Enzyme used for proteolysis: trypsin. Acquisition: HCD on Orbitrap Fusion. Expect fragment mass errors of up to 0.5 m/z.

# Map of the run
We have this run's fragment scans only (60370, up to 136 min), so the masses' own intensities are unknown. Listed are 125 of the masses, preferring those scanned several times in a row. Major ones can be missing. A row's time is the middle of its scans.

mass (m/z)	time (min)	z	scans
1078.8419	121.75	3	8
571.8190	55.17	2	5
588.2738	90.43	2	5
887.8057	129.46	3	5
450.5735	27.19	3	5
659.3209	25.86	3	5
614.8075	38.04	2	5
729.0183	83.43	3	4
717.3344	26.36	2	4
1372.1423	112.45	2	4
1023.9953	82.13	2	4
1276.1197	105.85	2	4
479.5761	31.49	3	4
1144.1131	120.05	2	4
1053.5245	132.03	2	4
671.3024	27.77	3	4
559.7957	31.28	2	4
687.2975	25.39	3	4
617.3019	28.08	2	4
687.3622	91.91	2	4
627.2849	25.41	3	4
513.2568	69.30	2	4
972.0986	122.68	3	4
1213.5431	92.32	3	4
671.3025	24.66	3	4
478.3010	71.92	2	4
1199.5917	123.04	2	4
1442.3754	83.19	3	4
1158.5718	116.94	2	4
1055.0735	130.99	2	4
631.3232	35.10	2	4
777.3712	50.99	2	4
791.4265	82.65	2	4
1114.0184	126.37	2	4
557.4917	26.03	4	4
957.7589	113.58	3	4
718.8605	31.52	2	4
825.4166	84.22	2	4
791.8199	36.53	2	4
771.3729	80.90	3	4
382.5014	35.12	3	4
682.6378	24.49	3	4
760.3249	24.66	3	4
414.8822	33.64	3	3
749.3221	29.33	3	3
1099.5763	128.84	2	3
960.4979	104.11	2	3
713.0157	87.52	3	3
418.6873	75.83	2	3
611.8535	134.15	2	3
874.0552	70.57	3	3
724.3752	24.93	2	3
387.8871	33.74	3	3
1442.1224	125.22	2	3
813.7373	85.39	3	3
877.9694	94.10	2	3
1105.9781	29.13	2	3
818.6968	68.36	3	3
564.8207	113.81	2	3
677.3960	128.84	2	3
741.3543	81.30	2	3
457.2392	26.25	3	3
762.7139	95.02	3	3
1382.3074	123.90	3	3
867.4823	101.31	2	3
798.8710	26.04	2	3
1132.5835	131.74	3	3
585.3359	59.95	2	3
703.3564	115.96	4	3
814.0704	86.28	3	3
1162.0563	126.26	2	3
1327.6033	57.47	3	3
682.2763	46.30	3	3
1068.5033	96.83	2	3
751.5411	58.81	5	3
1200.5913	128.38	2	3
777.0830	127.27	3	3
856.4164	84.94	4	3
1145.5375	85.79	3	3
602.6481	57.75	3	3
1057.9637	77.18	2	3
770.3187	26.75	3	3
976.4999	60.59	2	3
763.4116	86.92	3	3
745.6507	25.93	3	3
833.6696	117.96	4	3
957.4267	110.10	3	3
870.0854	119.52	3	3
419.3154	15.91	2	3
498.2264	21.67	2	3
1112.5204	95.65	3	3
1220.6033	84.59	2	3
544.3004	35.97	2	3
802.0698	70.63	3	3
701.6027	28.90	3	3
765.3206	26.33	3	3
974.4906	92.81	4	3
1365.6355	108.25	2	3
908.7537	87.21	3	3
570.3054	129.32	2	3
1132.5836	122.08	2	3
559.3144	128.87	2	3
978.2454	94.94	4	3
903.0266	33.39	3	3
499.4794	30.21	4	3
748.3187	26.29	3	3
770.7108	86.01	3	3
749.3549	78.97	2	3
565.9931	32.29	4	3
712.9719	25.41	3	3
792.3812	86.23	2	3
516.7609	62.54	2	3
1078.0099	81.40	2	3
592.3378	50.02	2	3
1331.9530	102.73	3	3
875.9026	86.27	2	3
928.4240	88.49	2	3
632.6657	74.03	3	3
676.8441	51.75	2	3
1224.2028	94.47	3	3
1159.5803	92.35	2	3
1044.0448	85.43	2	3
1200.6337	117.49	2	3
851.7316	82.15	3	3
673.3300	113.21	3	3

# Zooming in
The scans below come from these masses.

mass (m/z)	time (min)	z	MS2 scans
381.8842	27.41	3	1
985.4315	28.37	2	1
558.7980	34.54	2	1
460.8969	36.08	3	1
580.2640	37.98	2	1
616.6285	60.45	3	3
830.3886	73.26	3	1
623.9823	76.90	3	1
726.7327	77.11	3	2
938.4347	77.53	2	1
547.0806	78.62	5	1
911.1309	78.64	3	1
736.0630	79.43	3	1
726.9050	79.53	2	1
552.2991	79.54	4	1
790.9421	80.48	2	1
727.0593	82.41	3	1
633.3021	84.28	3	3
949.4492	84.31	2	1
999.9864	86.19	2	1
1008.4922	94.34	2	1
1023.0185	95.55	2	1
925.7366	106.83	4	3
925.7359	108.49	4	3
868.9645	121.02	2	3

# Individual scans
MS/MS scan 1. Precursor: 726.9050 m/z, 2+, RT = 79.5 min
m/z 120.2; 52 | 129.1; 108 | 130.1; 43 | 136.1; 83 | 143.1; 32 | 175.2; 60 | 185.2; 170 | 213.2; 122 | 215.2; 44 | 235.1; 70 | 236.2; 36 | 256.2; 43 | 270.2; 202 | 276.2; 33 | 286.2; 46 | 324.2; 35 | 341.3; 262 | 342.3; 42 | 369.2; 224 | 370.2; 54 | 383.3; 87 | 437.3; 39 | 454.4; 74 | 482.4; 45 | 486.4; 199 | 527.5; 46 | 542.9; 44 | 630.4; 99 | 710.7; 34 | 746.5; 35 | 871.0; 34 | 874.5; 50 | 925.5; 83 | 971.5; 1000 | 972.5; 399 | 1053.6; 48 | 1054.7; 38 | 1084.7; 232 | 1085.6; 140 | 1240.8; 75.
Assignments: 175.2 y1, 185.2 a2, 213.2 b2, 270.2 b3, 341.3 a4, 369.2 b4, 454.4 a5, 482.4 b5, 486.4 y8 2+, 542.9 y9 2+, 630.4 y5, 874.5 y7, 971.5 y8, 972.5 y8 isotope, 1084.7 y9, 1085.6 y9 isotope, 1240.8 y11
Proposed peptides:
1. LVGVIPEDQS[Formyl]VLR (confidence 0.85)

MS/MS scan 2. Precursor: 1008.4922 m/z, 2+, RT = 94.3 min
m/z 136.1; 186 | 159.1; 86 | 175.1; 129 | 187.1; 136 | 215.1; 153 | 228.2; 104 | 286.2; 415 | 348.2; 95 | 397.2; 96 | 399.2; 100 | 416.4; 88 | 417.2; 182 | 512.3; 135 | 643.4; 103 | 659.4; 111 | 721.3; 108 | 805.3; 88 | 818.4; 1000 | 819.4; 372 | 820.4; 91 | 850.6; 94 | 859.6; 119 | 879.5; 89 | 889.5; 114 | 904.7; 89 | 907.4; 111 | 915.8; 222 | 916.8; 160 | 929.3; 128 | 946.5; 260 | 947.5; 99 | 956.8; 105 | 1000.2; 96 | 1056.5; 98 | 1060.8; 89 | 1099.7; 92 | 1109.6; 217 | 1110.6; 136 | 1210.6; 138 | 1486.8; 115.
Assignments: 136.1 Imm-Y, 175.1 y1, 187.1 a2, 215.1 b2, 286.2 b3, 399.2 b4-H2O, 417.2 b4, 512.3 b5-H2O, 659.4 b6-H2O, 721.3 y7, 818.4 y8, 819.4 y8 isotope, 879.5 a8, 889.5 b8-H2O, 907.4 b8, 946.5 y9, 947.5 y9 isotope, 1109.6 y10, 1110.6 y10 isotope, 1210.6 y11, 1486.8 y13
Proposed peptides:
1. TLAMIFETYQPGTTTGER (confidence 0.99)

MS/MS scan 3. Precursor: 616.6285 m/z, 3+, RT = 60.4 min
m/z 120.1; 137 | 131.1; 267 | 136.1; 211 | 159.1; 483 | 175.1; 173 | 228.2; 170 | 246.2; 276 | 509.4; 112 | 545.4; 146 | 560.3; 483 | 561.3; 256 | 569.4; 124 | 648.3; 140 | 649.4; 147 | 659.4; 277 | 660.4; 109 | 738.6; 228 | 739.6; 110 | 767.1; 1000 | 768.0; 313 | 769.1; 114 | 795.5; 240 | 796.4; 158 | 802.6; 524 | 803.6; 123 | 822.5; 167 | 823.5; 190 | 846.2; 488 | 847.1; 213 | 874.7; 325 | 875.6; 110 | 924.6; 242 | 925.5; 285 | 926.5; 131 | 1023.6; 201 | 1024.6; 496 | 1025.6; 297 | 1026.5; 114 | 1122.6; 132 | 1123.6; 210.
Assignments: 120.1 Imm-F, 131.1 a2, 159.1 b2, 175.1 y1, 228.2 b3-H2O, 246.2 b3, 545.4 y5, 648.3 y6, 795.5 y7, 796.4 y7 isotope, 924.6 y8 or b11, 1023.6 y9, 1122.6 y10
Proposed peptides:
1. TGSAGGTGHVVEFCGEAIR (confidence 0.90)

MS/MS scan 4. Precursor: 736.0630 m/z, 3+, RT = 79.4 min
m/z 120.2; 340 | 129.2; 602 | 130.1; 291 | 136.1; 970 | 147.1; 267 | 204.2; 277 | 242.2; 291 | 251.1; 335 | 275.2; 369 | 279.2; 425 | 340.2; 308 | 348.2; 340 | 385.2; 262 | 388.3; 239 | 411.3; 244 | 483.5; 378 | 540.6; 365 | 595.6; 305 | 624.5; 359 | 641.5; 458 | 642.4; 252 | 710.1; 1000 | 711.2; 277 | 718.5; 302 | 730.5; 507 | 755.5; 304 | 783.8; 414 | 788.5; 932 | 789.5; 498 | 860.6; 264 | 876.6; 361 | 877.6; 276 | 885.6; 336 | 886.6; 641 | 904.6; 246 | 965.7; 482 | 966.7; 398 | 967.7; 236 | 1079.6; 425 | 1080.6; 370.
Assignments: 120.2 Imm-F, 129.2 y1-H2O, 147.1 y1, 204.2 y2, 242.2 b2, 275.2 y3, 388.3 y4, 483.5 y9 2+, 540.6 y11 2+, 624.5 y6, 641.5 b6, 642.4 b6 isotope, 710.1 y15 2+, 730.5 prec-H2O 3+, 755.5 y7, 783.8 y16 2+, 788.5 b7, 789.5 b7 isotope, 860.6 b17 2+, 885.6 b8, 965.7 y9, 1079.6 y11, 1080.6 y11 isotope
Proposed peptides:
1. KLNS[Formyl]AVFPGGQGGPLMHVIAGK (confidence 0.80)

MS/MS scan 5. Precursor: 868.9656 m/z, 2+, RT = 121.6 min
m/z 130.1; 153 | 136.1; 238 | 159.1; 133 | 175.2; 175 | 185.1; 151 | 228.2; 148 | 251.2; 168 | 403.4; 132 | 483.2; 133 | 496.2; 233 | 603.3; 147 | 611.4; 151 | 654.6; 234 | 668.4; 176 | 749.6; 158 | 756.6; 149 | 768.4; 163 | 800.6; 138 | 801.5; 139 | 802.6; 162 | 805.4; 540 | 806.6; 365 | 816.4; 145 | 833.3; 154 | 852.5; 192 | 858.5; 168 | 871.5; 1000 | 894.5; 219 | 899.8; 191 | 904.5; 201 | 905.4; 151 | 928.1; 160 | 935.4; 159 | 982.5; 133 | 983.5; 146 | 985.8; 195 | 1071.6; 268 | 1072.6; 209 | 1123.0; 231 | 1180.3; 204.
Assignments: no assignments
Proposed peptides: no reliable match

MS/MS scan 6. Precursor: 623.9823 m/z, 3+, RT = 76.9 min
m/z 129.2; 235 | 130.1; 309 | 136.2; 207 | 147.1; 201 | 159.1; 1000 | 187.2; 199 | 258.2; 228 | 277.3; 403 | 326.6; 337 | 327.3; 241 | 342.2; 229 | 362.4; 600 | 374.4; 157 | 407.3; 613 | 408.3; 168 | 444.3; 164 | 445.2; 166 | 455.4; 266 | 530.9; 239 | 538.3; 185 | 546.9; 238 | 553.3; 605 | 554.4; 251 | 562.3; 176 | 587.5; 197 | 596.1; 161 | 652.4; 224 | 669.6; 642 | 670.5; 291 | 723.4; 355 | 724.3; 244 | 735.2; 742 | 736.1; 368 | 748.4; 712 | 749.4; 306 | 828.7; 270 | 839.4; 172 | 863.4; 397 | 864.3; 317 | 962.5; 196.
Assignments: 129.2 y1-H2O, 136.2 Imm-Y, 147.1 y1, 159.1 Imm-W, 538.3 y9 2+, 669.6 y11 2+, 735.2 y12 2+, 863.4 y14 2+
Proposed peptides:
1. GSAWMYVYQRPVDGLK (confidence 0.99)

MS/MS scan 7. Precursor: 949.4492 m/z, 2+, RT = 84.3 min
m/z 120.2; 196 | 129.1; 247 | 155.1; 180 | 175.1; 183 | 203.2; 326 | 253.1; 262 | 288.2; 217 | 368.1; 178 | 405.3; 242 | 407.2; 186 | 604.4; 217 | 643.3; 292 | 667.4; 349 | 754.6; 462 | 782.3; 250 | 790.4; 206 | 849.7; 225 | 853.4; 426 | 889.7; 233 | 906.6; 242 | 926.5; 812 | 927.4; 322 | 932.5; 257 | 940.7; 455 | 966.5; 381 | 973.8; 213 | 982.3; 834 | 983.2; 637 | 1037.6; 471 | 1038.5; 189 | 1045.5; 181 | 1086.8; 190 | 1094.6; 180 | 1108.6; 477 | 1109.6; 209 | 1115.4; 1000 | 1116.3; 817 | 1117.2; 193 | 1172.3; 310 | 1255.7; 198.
Assignments: 175.1 y1, 405.3 y3, 643.3 b5, 667.4 y5, 754.6 y13 2+, 782.3 y6, 790.4 b6, 853.4 y7, 932.5 b8, 940.7 prec-H2O 2+, 966.5 y8, 1037.6 y9, 1038.5 y9 isotope, 1045.5 b9, 1108.6 y10, 1109.6 y10 isotope, 1255.7 y11
Proposed peptides:
1. FKDHDFAAIADFDMVR (confidence 0.99)

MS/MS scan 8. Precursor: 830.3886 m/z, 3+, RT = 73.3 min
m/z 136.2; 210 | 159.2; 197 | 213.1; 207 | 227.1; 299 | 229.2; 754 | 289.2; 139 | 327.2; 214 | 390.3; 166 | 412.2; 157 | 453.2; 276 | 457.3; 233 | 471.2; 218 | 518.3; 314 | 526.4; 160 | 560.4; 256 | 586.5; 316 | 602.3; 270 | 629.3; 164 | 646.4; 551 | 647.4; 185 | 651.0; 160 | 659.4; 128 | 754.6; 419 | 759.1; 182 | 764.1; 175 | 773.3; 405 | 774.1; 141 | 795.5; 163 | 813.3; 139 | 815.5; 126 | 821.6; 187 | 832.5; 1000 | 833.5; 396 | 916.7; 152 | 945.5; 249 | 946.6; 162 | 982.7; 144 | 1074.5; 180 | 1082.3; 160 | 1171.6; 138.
Assignments: 136.2 Imm-Y, 159.2 Imm-W, 213.1 b2, 289.2 y3, 327.2 b3, 390.3 y4, 518.3 y5, 586.5 y10 2+, 646.4 y6, 647.4 y6 isotope, 651.0 b12-H2O 2+, 764.1 b14-H2O 2+, 773.3 b14 2+, 795.5 b7, 815.5 y7-NH3, 832.5 y7, 833.5 y7 isotope, 916.7 y16 2+, 945.5 y8, 946.6 y8 isotope, 1074.5 y9, 1082.3 y19 2+, 1171.6 y10
Proposed peptides:
1. PDNPYAHYTTTGPEIWQQTGGR (confidence 0.99)

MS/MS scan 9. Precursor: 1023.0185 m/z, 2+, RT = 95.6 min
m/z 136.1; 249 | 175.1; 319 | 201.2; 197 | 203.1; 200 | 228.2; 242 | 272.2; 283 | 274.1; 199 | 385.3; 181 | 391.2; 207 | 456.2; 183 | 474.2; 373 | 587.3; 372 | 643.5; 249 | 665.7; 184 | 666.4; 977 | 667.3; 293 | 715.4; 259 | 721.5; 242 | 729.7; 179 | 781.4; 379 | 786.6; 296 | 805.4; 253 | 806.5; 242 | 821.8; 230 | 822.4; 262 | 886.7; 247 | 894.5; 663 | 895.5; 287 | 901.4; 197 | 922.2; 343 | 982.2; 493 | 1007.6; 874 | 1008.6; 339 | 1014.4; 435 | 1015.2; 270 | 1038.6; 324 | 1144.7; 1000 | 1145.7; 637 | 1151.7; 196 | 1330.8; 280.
Assignments: 136.1 Imm-Y, 175.1 y1 or a2, 203.1 b2, 274.1 b3, 385.3 b4-H2O, 456.2 b5-H2O, 474.2 b5, 587.3 b6, 666.4 y6, 667.3 y6 isotope, 715.4 b7, 781.4 y7, 786.6 y13 2+, 821.8 y14 2+, 886.7 y15 2+, 894.5 y8, 895.5 y8 isotope, 901.4 b8, 922.2 y16 2+, 1007.6 y9, 1008.6 y9 isotope, 1014.4 prec-H2O 2+, 1038.6 b9, 1144.7 y10, 1145.7 y10 isotope, 1151.7 b10, 1330.8 y11
Proposed peptides:
1. AMAEALQWHLLDSGAIYR (confidence 0.99)

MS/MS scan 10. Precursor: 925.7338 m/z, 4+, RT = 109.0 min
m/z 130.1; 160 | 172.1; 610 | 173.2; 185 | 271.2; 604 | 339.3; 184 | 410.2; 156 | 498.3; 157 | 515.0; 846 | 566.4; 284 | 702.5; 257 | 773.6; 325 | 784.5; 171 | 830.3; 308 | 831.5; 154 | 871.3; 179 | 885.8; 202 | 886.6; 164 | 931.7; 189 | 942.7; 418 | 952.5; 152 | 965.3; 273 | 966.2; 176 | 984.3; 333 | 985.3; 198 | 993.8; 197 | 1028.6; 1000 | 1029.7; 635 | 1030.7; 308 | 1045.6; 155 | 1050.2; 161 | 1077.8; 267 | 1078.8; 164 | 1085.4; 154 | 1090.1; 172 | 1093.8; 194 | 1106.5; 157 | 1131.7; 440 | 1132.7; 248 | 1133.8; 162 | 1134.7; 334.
Assignments: 130.1 y1-NH3, 172.1 b2, 271.2 b3, 498.3 b5, 515.0 y9 2+, 566.4 y10 2+, 702.5 y6, 773.6 y14 2+, 931.7 y8, 942.7 y18 2+, 965.3 b18 2+, 1028.6 y9, 1029.7 y9 isotope, 1077.8 b21 2+, 1131.7 y10
Proposed peptides:
1. GNVINLSLGFSHPVDHQLPAGITAECPTQTEIVLK picked at isotope +1 (confidence 0.45)
2. GNVIN[+0.9840]LSLGFSHPVDHQLPAGITAECPTQTEIVLK (confidence 0.20)
3. GNVINLSLGFSHPVDHQ[+0.9840]LPAGITAECPTQTEIVLK (confidence 0.15)

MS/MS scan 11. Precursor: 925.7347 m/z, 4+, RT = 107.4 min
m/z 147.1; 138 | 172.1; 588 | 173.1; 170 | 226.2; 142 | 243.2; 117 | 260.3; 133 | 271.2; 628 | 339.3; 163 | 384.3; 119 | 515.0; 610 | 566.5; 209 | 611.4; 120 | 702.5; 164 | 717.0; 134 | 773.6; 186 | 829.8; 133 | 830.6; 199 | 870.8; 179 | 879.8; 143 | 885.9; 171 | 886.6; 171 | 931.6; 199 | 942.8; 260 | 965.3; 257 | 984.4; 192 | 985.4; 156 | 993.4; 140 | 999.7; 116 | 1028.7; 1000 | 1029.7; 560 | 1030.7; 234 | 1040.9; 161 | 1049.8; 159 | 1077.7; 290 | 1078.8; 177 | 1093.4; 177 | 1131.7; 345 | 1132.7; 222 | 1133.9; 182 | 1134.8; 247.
Assignments: 147.1 y1, 172.1 b2, 243.2 a3 or y2-NH3, 260.3 y2, 271.2 b3, 384.3 b4, 515.0 y9 2+, 566.5 y10 2+, 611.4 b6, 702.5 y6, 717.0 y13 2+, 773.6 y14 2+, 830.6 y7, 885.9 y17 2+, 931.6 y8, 942.8 y18 2+, 965.3 b18 2+, 1028.7 y9, 1029.7 y9 isotope, 1077.7 b21 2+, 1131.7 y10
Proposed peptides:
1. GNVINLSLGFSHPVDHQLPAGITAECPTQTEIVLK picked at isotope +1 (confidence 0.80)

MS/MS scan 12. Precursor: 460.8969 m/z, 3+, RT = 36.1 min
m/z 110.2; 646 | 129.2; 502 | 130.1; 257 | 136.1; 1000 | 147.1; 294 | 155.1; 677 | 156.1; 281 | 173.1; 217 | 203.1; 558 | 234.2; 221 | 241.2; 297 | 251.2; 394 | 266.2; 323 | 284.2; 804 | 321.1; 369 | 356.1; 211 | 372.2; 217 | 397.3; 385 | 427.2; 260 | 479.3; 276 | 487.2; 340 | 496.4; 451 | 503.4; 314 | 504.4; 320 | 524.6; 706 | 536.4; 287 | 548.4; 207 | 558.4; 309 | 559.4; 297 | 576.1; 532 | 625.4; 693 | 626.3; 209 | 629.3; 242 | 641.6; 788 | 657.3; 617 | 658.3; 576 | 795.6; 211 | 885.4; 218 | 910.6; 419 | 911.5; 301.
Assignments: 110.2 Imm-H, 129.2 y1-H2O, 147.1 y1, 203.1 a2, 266.2 y2-H2O or y7 3+, 284.2 y2, 397.3 y3, 479.3 y4-NH3, 496.4 y4, 524.6 y9 2+, 576.1 y10 2+, 625.4 y5, 626.3 y5 isotope, 629.3 a6, 641.6 y11 2+, 657.3 b6, 795.6 y7, 885.4 b8, 910.6 y8, 911.5 y8 isotope
Proposed peptides:
1. VMCHDAVEVLHK (confidence 0.90)

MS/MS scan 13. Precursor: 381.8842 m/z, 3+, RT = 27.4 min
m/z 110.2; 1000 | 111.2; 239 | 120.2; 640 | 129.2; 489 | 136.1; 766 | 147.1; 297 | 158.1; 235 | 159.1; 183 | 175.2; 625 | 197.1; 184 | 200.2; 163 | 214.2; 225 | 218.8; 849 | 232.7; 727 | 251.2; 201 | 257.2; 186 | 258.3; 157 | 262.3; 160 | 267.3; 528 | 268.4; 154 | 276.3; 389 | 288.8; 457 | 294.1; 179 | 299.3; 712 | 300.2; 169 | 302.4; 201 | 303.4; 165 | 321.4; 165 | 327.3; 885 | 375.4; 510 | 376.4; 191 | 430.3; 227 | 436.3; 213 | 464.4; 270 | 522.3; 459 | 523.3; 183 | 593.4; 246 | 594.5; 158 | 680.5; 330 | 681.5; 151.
Assignments: 110.2 Imm-H, 120.2 Imm-F, 129.2 a1, 175.2 y1, 197.1 b2-NH3, 214.2 b2, 232.7 b4 2+, 276.3 b5 2+, 299.3 a3, 327.3 b3, 375.4 y3, 464.4 b4, 522.3 y4, 523.3 y4 isotope, 593.4 y5, 680.5 y6, 681.5 y6 isotope
Proposed peptides:
1. RGLHSAFTVR (confidence 0.99)

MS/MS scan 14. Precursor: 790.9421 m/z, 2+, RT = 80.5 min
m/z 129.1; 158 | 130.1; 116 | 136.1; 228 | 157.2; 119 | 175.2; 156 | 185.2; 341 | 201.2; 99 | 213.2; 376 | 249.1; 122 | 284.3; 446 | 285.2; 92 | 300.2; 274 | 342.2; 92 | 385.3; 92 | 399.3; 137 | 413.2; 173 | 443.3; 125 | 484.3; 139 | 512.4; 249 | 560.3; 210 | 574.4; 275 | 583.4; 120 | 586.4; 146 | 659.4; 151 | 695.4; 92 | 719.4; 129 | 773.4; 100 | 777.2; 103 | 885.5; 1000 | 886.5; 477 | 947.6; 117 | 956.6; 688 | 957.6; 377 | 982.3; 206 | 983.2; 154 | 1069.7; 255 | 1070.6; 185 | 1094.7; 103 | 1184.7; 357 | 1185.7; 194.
Assignments: 136.1 Imm-Y, 157.2 y1-H2O, 175.2 y1, 185.2 a2, 213.2 b2, 284.3 b3, 443.3 y7 2+, 484.3 a5, 512.4 b5, 574.4 y4, 885.5 y7, 886.5 y7 isotope, 956.6 y8, 957.6 y8 isotope, 1069.7 y9, 1070.6 y9 isotope, 1184.7 y10, 1185.7 y10 isotope
Proposed peptides:
1. LVAIDIAPVDYHVR (confidence 0.99)

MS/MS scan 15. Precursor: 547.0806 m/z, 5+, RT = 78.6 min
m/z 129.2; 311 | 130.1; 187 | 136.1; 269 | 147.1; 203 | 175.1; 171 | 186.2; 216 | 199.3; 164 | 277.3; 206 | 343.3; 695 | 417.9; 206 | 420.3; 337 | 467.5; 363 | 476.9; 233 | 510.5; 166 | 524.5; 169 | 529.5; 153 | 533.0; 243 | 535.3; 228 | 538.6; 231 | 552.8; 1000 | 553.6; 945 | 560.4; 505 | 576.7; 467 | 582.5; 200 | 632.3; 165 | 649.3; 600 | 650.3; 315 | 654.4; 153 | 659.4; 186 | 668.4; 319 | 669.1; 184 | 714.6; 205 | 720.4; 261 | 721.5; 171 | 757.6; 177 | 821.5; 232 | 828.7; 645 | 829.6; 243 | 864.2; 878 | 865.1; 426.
Assignments: 175.1 y1, 186.2 a2, 420.3 y3, 476.9 b13 3+, 524.5 b9 2+, 535.3 y4, 552.8 b15 3+, 576.7 b16 3+, 632.3 y5-NH3, 649.3 y5, 650.3 y5 isotope, 714.6 b13 2+, 720.4 y6, 821.5 y7, 828.7 b15 2+, 864.2 b16 2+
Proposed peptides:
1. NVKPVHQMLHSVGLDALATANDMNR (confidence 0.99)

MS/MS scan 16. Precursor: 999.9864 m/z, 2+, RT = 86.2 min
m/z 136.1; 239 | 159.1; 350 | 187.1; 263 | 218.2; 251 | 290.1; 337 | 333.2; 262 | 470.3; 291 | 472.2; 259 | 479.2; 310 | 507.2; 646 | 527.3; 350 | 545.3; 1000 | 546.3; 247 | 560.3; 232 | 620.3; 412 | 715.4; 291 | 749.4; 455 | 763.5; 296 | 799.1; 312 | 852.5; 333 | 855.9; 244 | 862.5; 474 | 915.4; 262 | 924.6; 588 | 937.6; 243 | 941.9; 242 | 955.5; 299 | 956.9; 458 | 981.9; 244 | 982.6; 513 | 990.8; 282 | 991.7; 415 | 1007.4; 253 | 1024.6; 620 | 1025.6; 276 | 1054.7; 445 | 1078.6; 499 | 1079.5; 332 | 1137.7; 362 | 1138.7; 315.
Assignments: 159.1 a2, 187.1 b2, 218.2 y2, 290.1 b3, 333.2 y3, 472.2 b5-H2O, 545.3 y5, 546.3 y5 isotope, 715.4 y7, 799.1 y15 2+, 852.5 y8, 855.9 y16 2+, 937.6 y9-H2O, 955.5 y9, 956.9 y18 2+, 1054.7 y10
Proposed peptides:
1. SVCISINEVVCHGIPDDAK (confidence 0.90)

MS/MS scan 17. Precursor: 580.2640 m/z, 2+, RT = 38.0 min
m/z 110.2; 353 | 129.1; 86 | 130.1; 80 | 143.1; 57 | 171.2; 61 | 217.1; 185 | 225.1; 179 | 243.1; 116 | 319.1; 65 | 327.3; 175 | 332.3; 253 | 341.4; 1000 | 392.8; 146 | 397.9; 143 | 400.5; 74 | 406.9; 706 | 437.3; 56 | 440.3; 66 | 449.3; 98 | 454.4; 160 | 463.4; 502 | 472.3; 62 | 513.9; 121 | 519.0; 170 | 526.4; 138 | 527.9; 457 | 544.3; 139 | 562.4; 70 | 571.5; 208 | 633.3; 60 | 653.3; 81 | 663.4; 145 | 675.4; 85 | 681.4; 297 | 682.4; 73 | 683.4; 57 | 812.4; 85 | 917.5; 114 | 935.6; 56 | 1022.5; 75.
Assignments: 217.1 y2-H2O, 225.1 b2, 341.4 b6 2+, 406.9 b7 2+, 463.4 b8 2+, 526.4 b5-H2O, 527.9 b9 2+, 544.3 b5, 571.5 prec-H2O 2+, 663.4 b6-H2O, 681.4 b6, 682.4 b6 isotope, 812.4 b7, 917.5 y8-H2O, 935.6 y8, 1022.5 y9
Proposed peptides:
1. HSFATHMLES (confidence 0.99)

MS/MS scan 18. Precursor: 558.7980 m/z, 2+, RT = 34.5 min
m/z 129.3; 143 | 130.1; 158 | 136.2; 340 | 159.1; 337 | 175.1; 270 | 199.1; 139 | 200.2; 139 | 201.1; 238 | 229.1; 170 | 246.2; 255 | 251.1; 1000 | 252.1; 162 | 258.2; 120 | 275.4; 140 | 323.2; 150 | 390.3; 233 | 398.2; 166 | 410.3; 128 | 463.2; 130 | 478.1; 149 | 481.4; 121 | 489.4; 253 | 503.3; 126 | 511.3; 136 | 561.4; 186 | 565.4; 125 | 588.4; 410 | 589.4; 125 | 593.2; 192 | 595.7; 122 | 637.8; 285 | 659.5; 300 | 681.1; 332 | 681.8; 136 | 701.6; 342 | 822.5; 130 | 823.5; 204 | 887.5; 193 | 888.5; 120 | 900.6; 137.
Assignments: 130.1 y1-NH3, 199.1 b2-H2O, 258.2 y2-NH3, 275.4 y2, 390.3 y3, 398.2 b4-H2O, 489.4 y4, 511.3 b5-H2O, 588.4 y5, 589.4 y5 isotope, 701.6 y6, 900.6 y8
Proposed peptides:
1. ESAQLVVDQK (confidence 0.98)

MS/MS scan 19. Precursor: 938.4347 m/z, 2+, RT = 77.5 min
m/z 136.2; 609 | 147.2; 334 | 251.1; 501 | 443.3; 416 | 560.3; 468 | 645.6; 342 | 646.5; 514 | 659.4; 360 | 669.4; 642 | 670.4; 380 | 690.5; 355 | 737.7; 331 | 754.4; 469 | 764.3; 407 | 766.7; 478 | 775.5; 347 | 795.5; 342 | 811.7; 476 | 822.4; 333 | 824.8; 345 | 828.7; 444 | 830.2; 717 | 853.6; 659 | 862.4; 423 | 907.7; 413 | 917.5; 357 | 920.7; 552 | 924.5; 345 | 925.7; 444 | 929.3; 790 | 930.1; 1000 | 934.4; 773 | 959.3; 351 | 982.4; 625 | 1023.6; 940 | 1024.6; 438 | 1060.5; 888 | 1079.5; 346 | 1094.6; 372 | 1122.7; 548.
Assignments: 560.3 b7, 754.4 b9, 766.7 y15 2+, 795.5 y7, 853.6 b10, 924.5 y8, 929.3 prec-H2O 2+, 1023.6 y9, 1024.6 y9 isotope, 1122.7 y10
Proposed peptides:
1. TGS[+27.9949]AGGTGHVVEFCGEAIR (confidence 0.15)
2. [+27.9949]-TGSAGGTGHVVEFCGEAIR (confidence 0.10)
3. T[+27.9949]GSAGGTGHVVEFCGEAIR (confidence 0.10)

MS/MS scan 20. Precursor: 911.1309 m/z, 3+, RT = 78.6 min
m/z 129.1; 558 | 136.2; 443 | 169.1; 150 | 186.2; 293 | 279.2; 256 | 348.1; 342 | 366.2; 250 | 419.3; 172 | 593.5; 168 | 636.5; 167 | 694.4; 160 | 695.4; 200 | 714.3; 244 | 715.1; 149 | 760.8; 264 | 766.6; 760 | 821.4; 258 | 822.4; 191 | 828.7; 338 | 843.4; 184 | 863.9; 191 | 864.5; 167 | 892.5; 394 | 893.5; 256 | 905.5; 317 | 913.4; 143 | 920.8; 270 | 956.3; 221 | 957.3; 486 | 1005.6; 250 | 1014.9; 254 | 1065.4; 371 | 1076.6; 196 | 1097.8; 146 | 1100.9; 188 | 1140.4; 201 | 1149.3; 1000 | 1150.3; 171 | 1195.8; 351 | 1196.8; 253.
Same neutral mass as scan 15, in a different charge state and at about the same time. Shared peaks include scan 15's b13 2+, b15 2+, b16 2+ and y7.
Assignments: 186.2 a2, 636.5 b11 2+, 695.4 b20 3+, 714.3 b13 2+, 821.4 y7, 828.7 b15 2+, 843.4 y16 2+, 863.9 b16 2+, 892.5 y8, 893.5 y8 isotope, 905.5 prec-H2O 3+, 920.8 b17 2+, 956.3 b18 2+ or y18-H2O 2+, 1005.6 y9, 1076.6 y10, 1097.8 y20 2+, 1195.8 y22 2+
Proposed peptides:
1. NVKPVHQMLHSVGLDALATANDMNR (confidence 0.90)

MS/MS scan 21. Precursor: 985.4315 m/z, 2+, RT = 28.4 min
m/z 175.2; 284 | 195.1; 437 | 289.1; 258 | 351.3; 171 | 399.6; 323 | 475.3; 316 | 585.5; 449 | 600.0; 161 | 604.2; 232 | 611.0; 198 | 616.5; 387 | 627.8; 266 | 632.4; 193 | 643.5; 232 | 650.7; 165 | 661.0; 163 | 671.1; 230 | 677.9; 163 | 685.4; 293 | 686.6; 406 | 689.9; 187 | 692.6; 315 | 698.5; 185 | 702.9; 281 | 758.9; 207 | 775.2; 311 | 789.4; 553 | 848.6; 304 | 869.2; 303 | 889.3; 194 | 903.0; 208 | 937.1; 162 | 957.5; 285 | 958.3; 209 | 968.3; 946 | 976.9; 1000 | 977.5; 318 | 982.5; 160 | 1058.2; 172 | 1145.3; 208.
Assignments: 175.2 y1, 195.1 b2, 475.3 y5, 604.2 y6, 643.5 y14 2+, 677.9 y15-H2O 2+, 685.4 b7, 789.4 y9, 869.2 b9, 976.9 prec-H2O 2+, 982.5 b10
Proposed peptides:
1. GHNSSN[Deamidated]SPSLQAGGAEGAGDR (confidence 0.45)
2. GHN[Deamidated]SSNSPSLQAGGAEGAGDR (confidence 0.40)

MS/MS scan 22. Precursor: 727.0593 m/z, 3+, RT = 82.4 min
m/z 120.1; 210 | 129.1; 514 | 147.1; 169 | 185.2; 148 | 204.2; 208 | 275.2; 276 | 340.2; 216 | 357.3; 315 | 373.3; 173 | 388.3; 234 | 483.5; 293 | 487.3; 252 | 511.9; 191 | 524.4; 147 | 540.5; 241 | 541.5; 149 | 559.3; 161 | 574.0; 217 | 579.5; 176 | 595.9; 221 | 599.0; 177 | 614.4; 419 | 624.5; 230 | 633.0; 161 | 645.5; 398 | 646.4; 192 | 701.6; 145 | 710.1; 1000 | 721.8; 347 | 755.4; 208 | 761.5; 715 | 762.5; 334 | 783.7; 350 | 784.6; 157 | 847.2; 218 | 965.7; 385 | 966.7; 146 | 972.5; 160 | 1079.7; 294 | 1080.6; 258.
Assignments: 120.1 Imm-F, 129.1 y1-H2O, 147.1 y1, 204.2 y2, 275.2 y3, 340.2 b3-NH3, 357.3 b3, 388.3 y4, 483.5 y9 2+, 487.3 y5, 511.9 y10 2+, 540.5 y11 2+, 579.5 b12 2+ or y18 3+, 599.0 b13-H2O 2+, 614.4 b6, 624.5 y6, 633.0 y13 2+, 710.1 y15 2+, 755.4 y7, 761.5 b7, 762.5 b7 isotope, 783.7 y16 2+, 847.2 b17 2+, 965.7 y9, 966.7 y9 isotope, 972.5 b10, 1079.7 y11
Proposed peptides:
1. KLN[Deamidated]SAVFPGGQGGPLMHVIAGK (confidence 0.95)

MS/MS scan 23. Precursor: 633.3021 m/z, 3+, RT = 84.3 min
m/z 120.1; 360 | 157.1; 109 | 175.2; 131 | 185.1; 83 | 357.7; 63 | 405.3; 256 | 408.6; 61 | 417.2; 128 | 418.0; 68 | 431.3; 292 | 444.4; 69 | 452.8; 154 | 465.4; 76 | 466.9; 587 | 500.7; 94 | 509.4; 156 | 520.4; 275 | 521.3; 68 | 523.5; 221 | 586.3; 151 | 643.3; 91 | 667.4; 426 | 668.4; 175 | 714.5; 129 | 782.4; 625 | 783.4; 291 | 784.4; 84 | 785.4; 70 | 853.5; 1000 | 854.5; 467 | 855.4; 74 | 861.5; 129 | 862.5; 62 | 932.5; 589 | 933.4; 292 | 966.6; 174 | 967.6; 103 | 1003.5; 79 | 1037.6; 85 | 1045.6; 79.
The same neutral mass as scan 7, at another charge and at about the same time. Shared peaks include scan 7's b9, y1, y3, y5, y6, y7, y8 and y9.
Assignments: 120.1 Imm-F, 157.1 y1-H2O, 175.2 y1, 405.3 y3, 431.3 b7 2+, 466.9 b8 2+, 520.4 y4, 521.3 y4 isotope, 523.5 b9 2+, 643.3 b5, 667.4 y5, 668.4 y5 isotope, 782.4 y6, 783.4 y6 isotope, 853.5 y7, 854.5 y7 isotope, 861.5 b7, 932.5 b8, 933.4 b8 isotope, 966.6 y8, 967.6 y8 isotope, 1037.6 y9, 1045.6 b9
Proposed peptides:
1. FKDHDFAAIADFDMVR (confidence 0.99)

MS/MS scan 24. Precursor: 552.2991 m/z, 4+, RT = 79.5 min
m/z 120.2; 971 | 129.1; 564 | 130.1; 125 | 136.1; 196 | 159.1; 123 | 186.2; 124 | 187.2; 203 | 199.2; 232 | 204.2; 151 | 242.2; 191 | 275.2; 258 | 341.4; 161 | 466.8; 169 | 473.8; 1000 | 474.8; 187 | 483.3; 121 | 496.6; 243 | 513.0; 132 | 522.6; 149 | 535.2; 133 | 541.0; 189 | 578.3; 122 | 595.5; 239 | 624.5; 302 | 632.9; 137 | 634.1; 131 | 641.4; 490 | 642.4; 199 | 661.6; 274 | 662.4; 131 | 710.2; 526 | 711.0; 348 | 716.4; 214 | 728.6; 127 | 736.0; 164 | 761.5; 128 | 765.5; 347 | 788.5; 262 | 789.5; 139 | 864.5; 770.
Assignments: 120.2 Imm-F, 129.1 y1-H2O, 186.2 y2-H2O, 187.2 y2-NH3, 204.2 y2, 242.2 b2, 275.2 y3, 473.8 y15 3+, 483.3 y9 2+, 624.5 y6, 632.9 y13 2+, 641.4 b6, 642.4 b6 isotope, 661.6 y14 2+, 710.2 y15 2+, 788.5 b7, 789.5 b7 isotope
Proposed peptides:
1. KLNS[Formyl]AVFPGGQGGPLMHVIAGK (confidence 0.30)

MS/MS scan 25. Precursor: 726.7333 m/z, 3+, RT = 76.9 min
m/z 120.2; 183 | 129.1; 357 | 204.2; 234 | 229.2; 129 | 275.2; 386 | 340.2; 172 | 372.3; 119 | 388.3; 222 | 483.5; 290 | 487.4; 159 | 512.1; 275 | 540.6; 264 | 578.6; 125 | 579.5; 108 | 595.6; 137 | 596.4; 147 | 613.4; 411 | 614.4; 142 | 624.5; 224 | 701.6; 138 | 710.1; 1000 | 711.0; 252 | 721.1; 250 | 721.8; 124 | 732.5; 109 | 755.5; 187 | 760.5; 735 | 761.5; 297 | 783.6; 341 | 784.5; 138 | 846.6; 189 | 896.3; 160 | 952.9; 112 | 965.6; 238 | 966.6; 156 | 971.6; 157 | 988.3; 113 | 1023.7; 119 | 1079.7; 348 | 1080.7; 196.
Relative to scan 22, the neutral mass is about 0.98 Da lighter. Shared peaks include scan 22's y7, y9, y9 2+, y10 2+, y11, y11 2+, y15 2+ and y16 2+.
Assignments: 120.2 Imm-F, 129.1 y1-H2O, 204.2 y2, 275.2 y3, 388.3 y4, 483.5 y9 2+, 487.4 y5, 512.1 y10 2+, 540.6 y11 2+, 596.4 b6-NH3, 613.4 b6, 614.4 b6 isotope, 624.5 y6, 710.1 y15 2+, 721.1 prec-H2O 3+, 732.5 a7, 755.5 y7, 760.5 b7, 761.5 b7 isotope, 783.6 y16 2+, 846.6 b17 2+, 896.3 b18 2+, 952.9 b19 2+, 965.6 y9, 966.6 y9 isotope, 971.6 b10, 988.3 b20 2+, 1079.7 y11, 1080.7 y11 isotope
Proposed peptides:
1. KLNSAVFPGGQGGPLMHVIAGK (confidence 0.99)

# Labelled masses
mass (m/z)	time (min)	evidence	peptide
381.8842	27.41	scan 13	RGLHSAFTVR
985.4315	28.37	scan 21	GHNSSN[Deamidated]SPSLQAGGAEGAGDR (site uncertain)
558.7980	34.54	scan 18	ESAQLVVDQK
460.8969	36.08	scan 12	VMCHDAVEVLHK
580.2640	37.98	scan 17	HSFATHMLES
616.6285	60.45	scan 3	TGSAGGTGHVVEFCGEAIR
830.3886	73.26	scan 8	PDNPYAHYTTTGPEIWQQTGGR
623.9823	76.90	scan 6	GSAWMYVYQRPVDGLK
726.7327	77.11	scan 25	KLNSAVFPGGQGGPLMHVIAGK
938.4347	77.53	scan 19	TGS[+27.9949]AGGTGHVVEFCGEAIR (only a guess)
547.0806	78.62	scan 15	NVKPVHQMLHSVGLDALATANDMNR
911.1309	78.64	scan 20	NVKPVHQMLHSVGLDALATANDMNR
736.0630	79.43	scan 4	KLNS[Formyl]AVFPGGQGGPLMHVIAGK (uncertain)
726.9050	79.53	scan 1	LVGVIPEDQS[Formyl]VLR
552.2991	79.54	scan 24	KLNS[Formyl]AVFPGGQGGPLMHVIAGK (only a guess)
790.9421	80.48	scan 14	LVAIDIAPVDYHVR
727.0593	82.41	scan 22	KLN[Deamidated]SAVFPGGQGGPLMHVIAGK
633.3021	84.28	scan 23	FKDHDFAAIADFDMVR
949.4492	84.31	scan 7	FKDHDFAAIADFDMVR
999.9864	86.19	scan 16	SVCISINEVVCHGIPDDAK
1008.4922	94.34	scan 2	TLAMIFETYQPGTTTGER
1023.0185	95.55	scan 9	AMAEALQWHLLDSGAIYR
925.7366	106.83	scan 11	GNVINLSLGFSHPVDHQLPAGITAECPTQTEIVLK picked at isotope +1 (uncertain)
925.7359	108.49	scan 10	GNVINLSLGFSHPVDHQLPAGITAECPTQTEIVLK picked at isotope +1 (only a guess)
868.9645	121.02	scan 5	unknown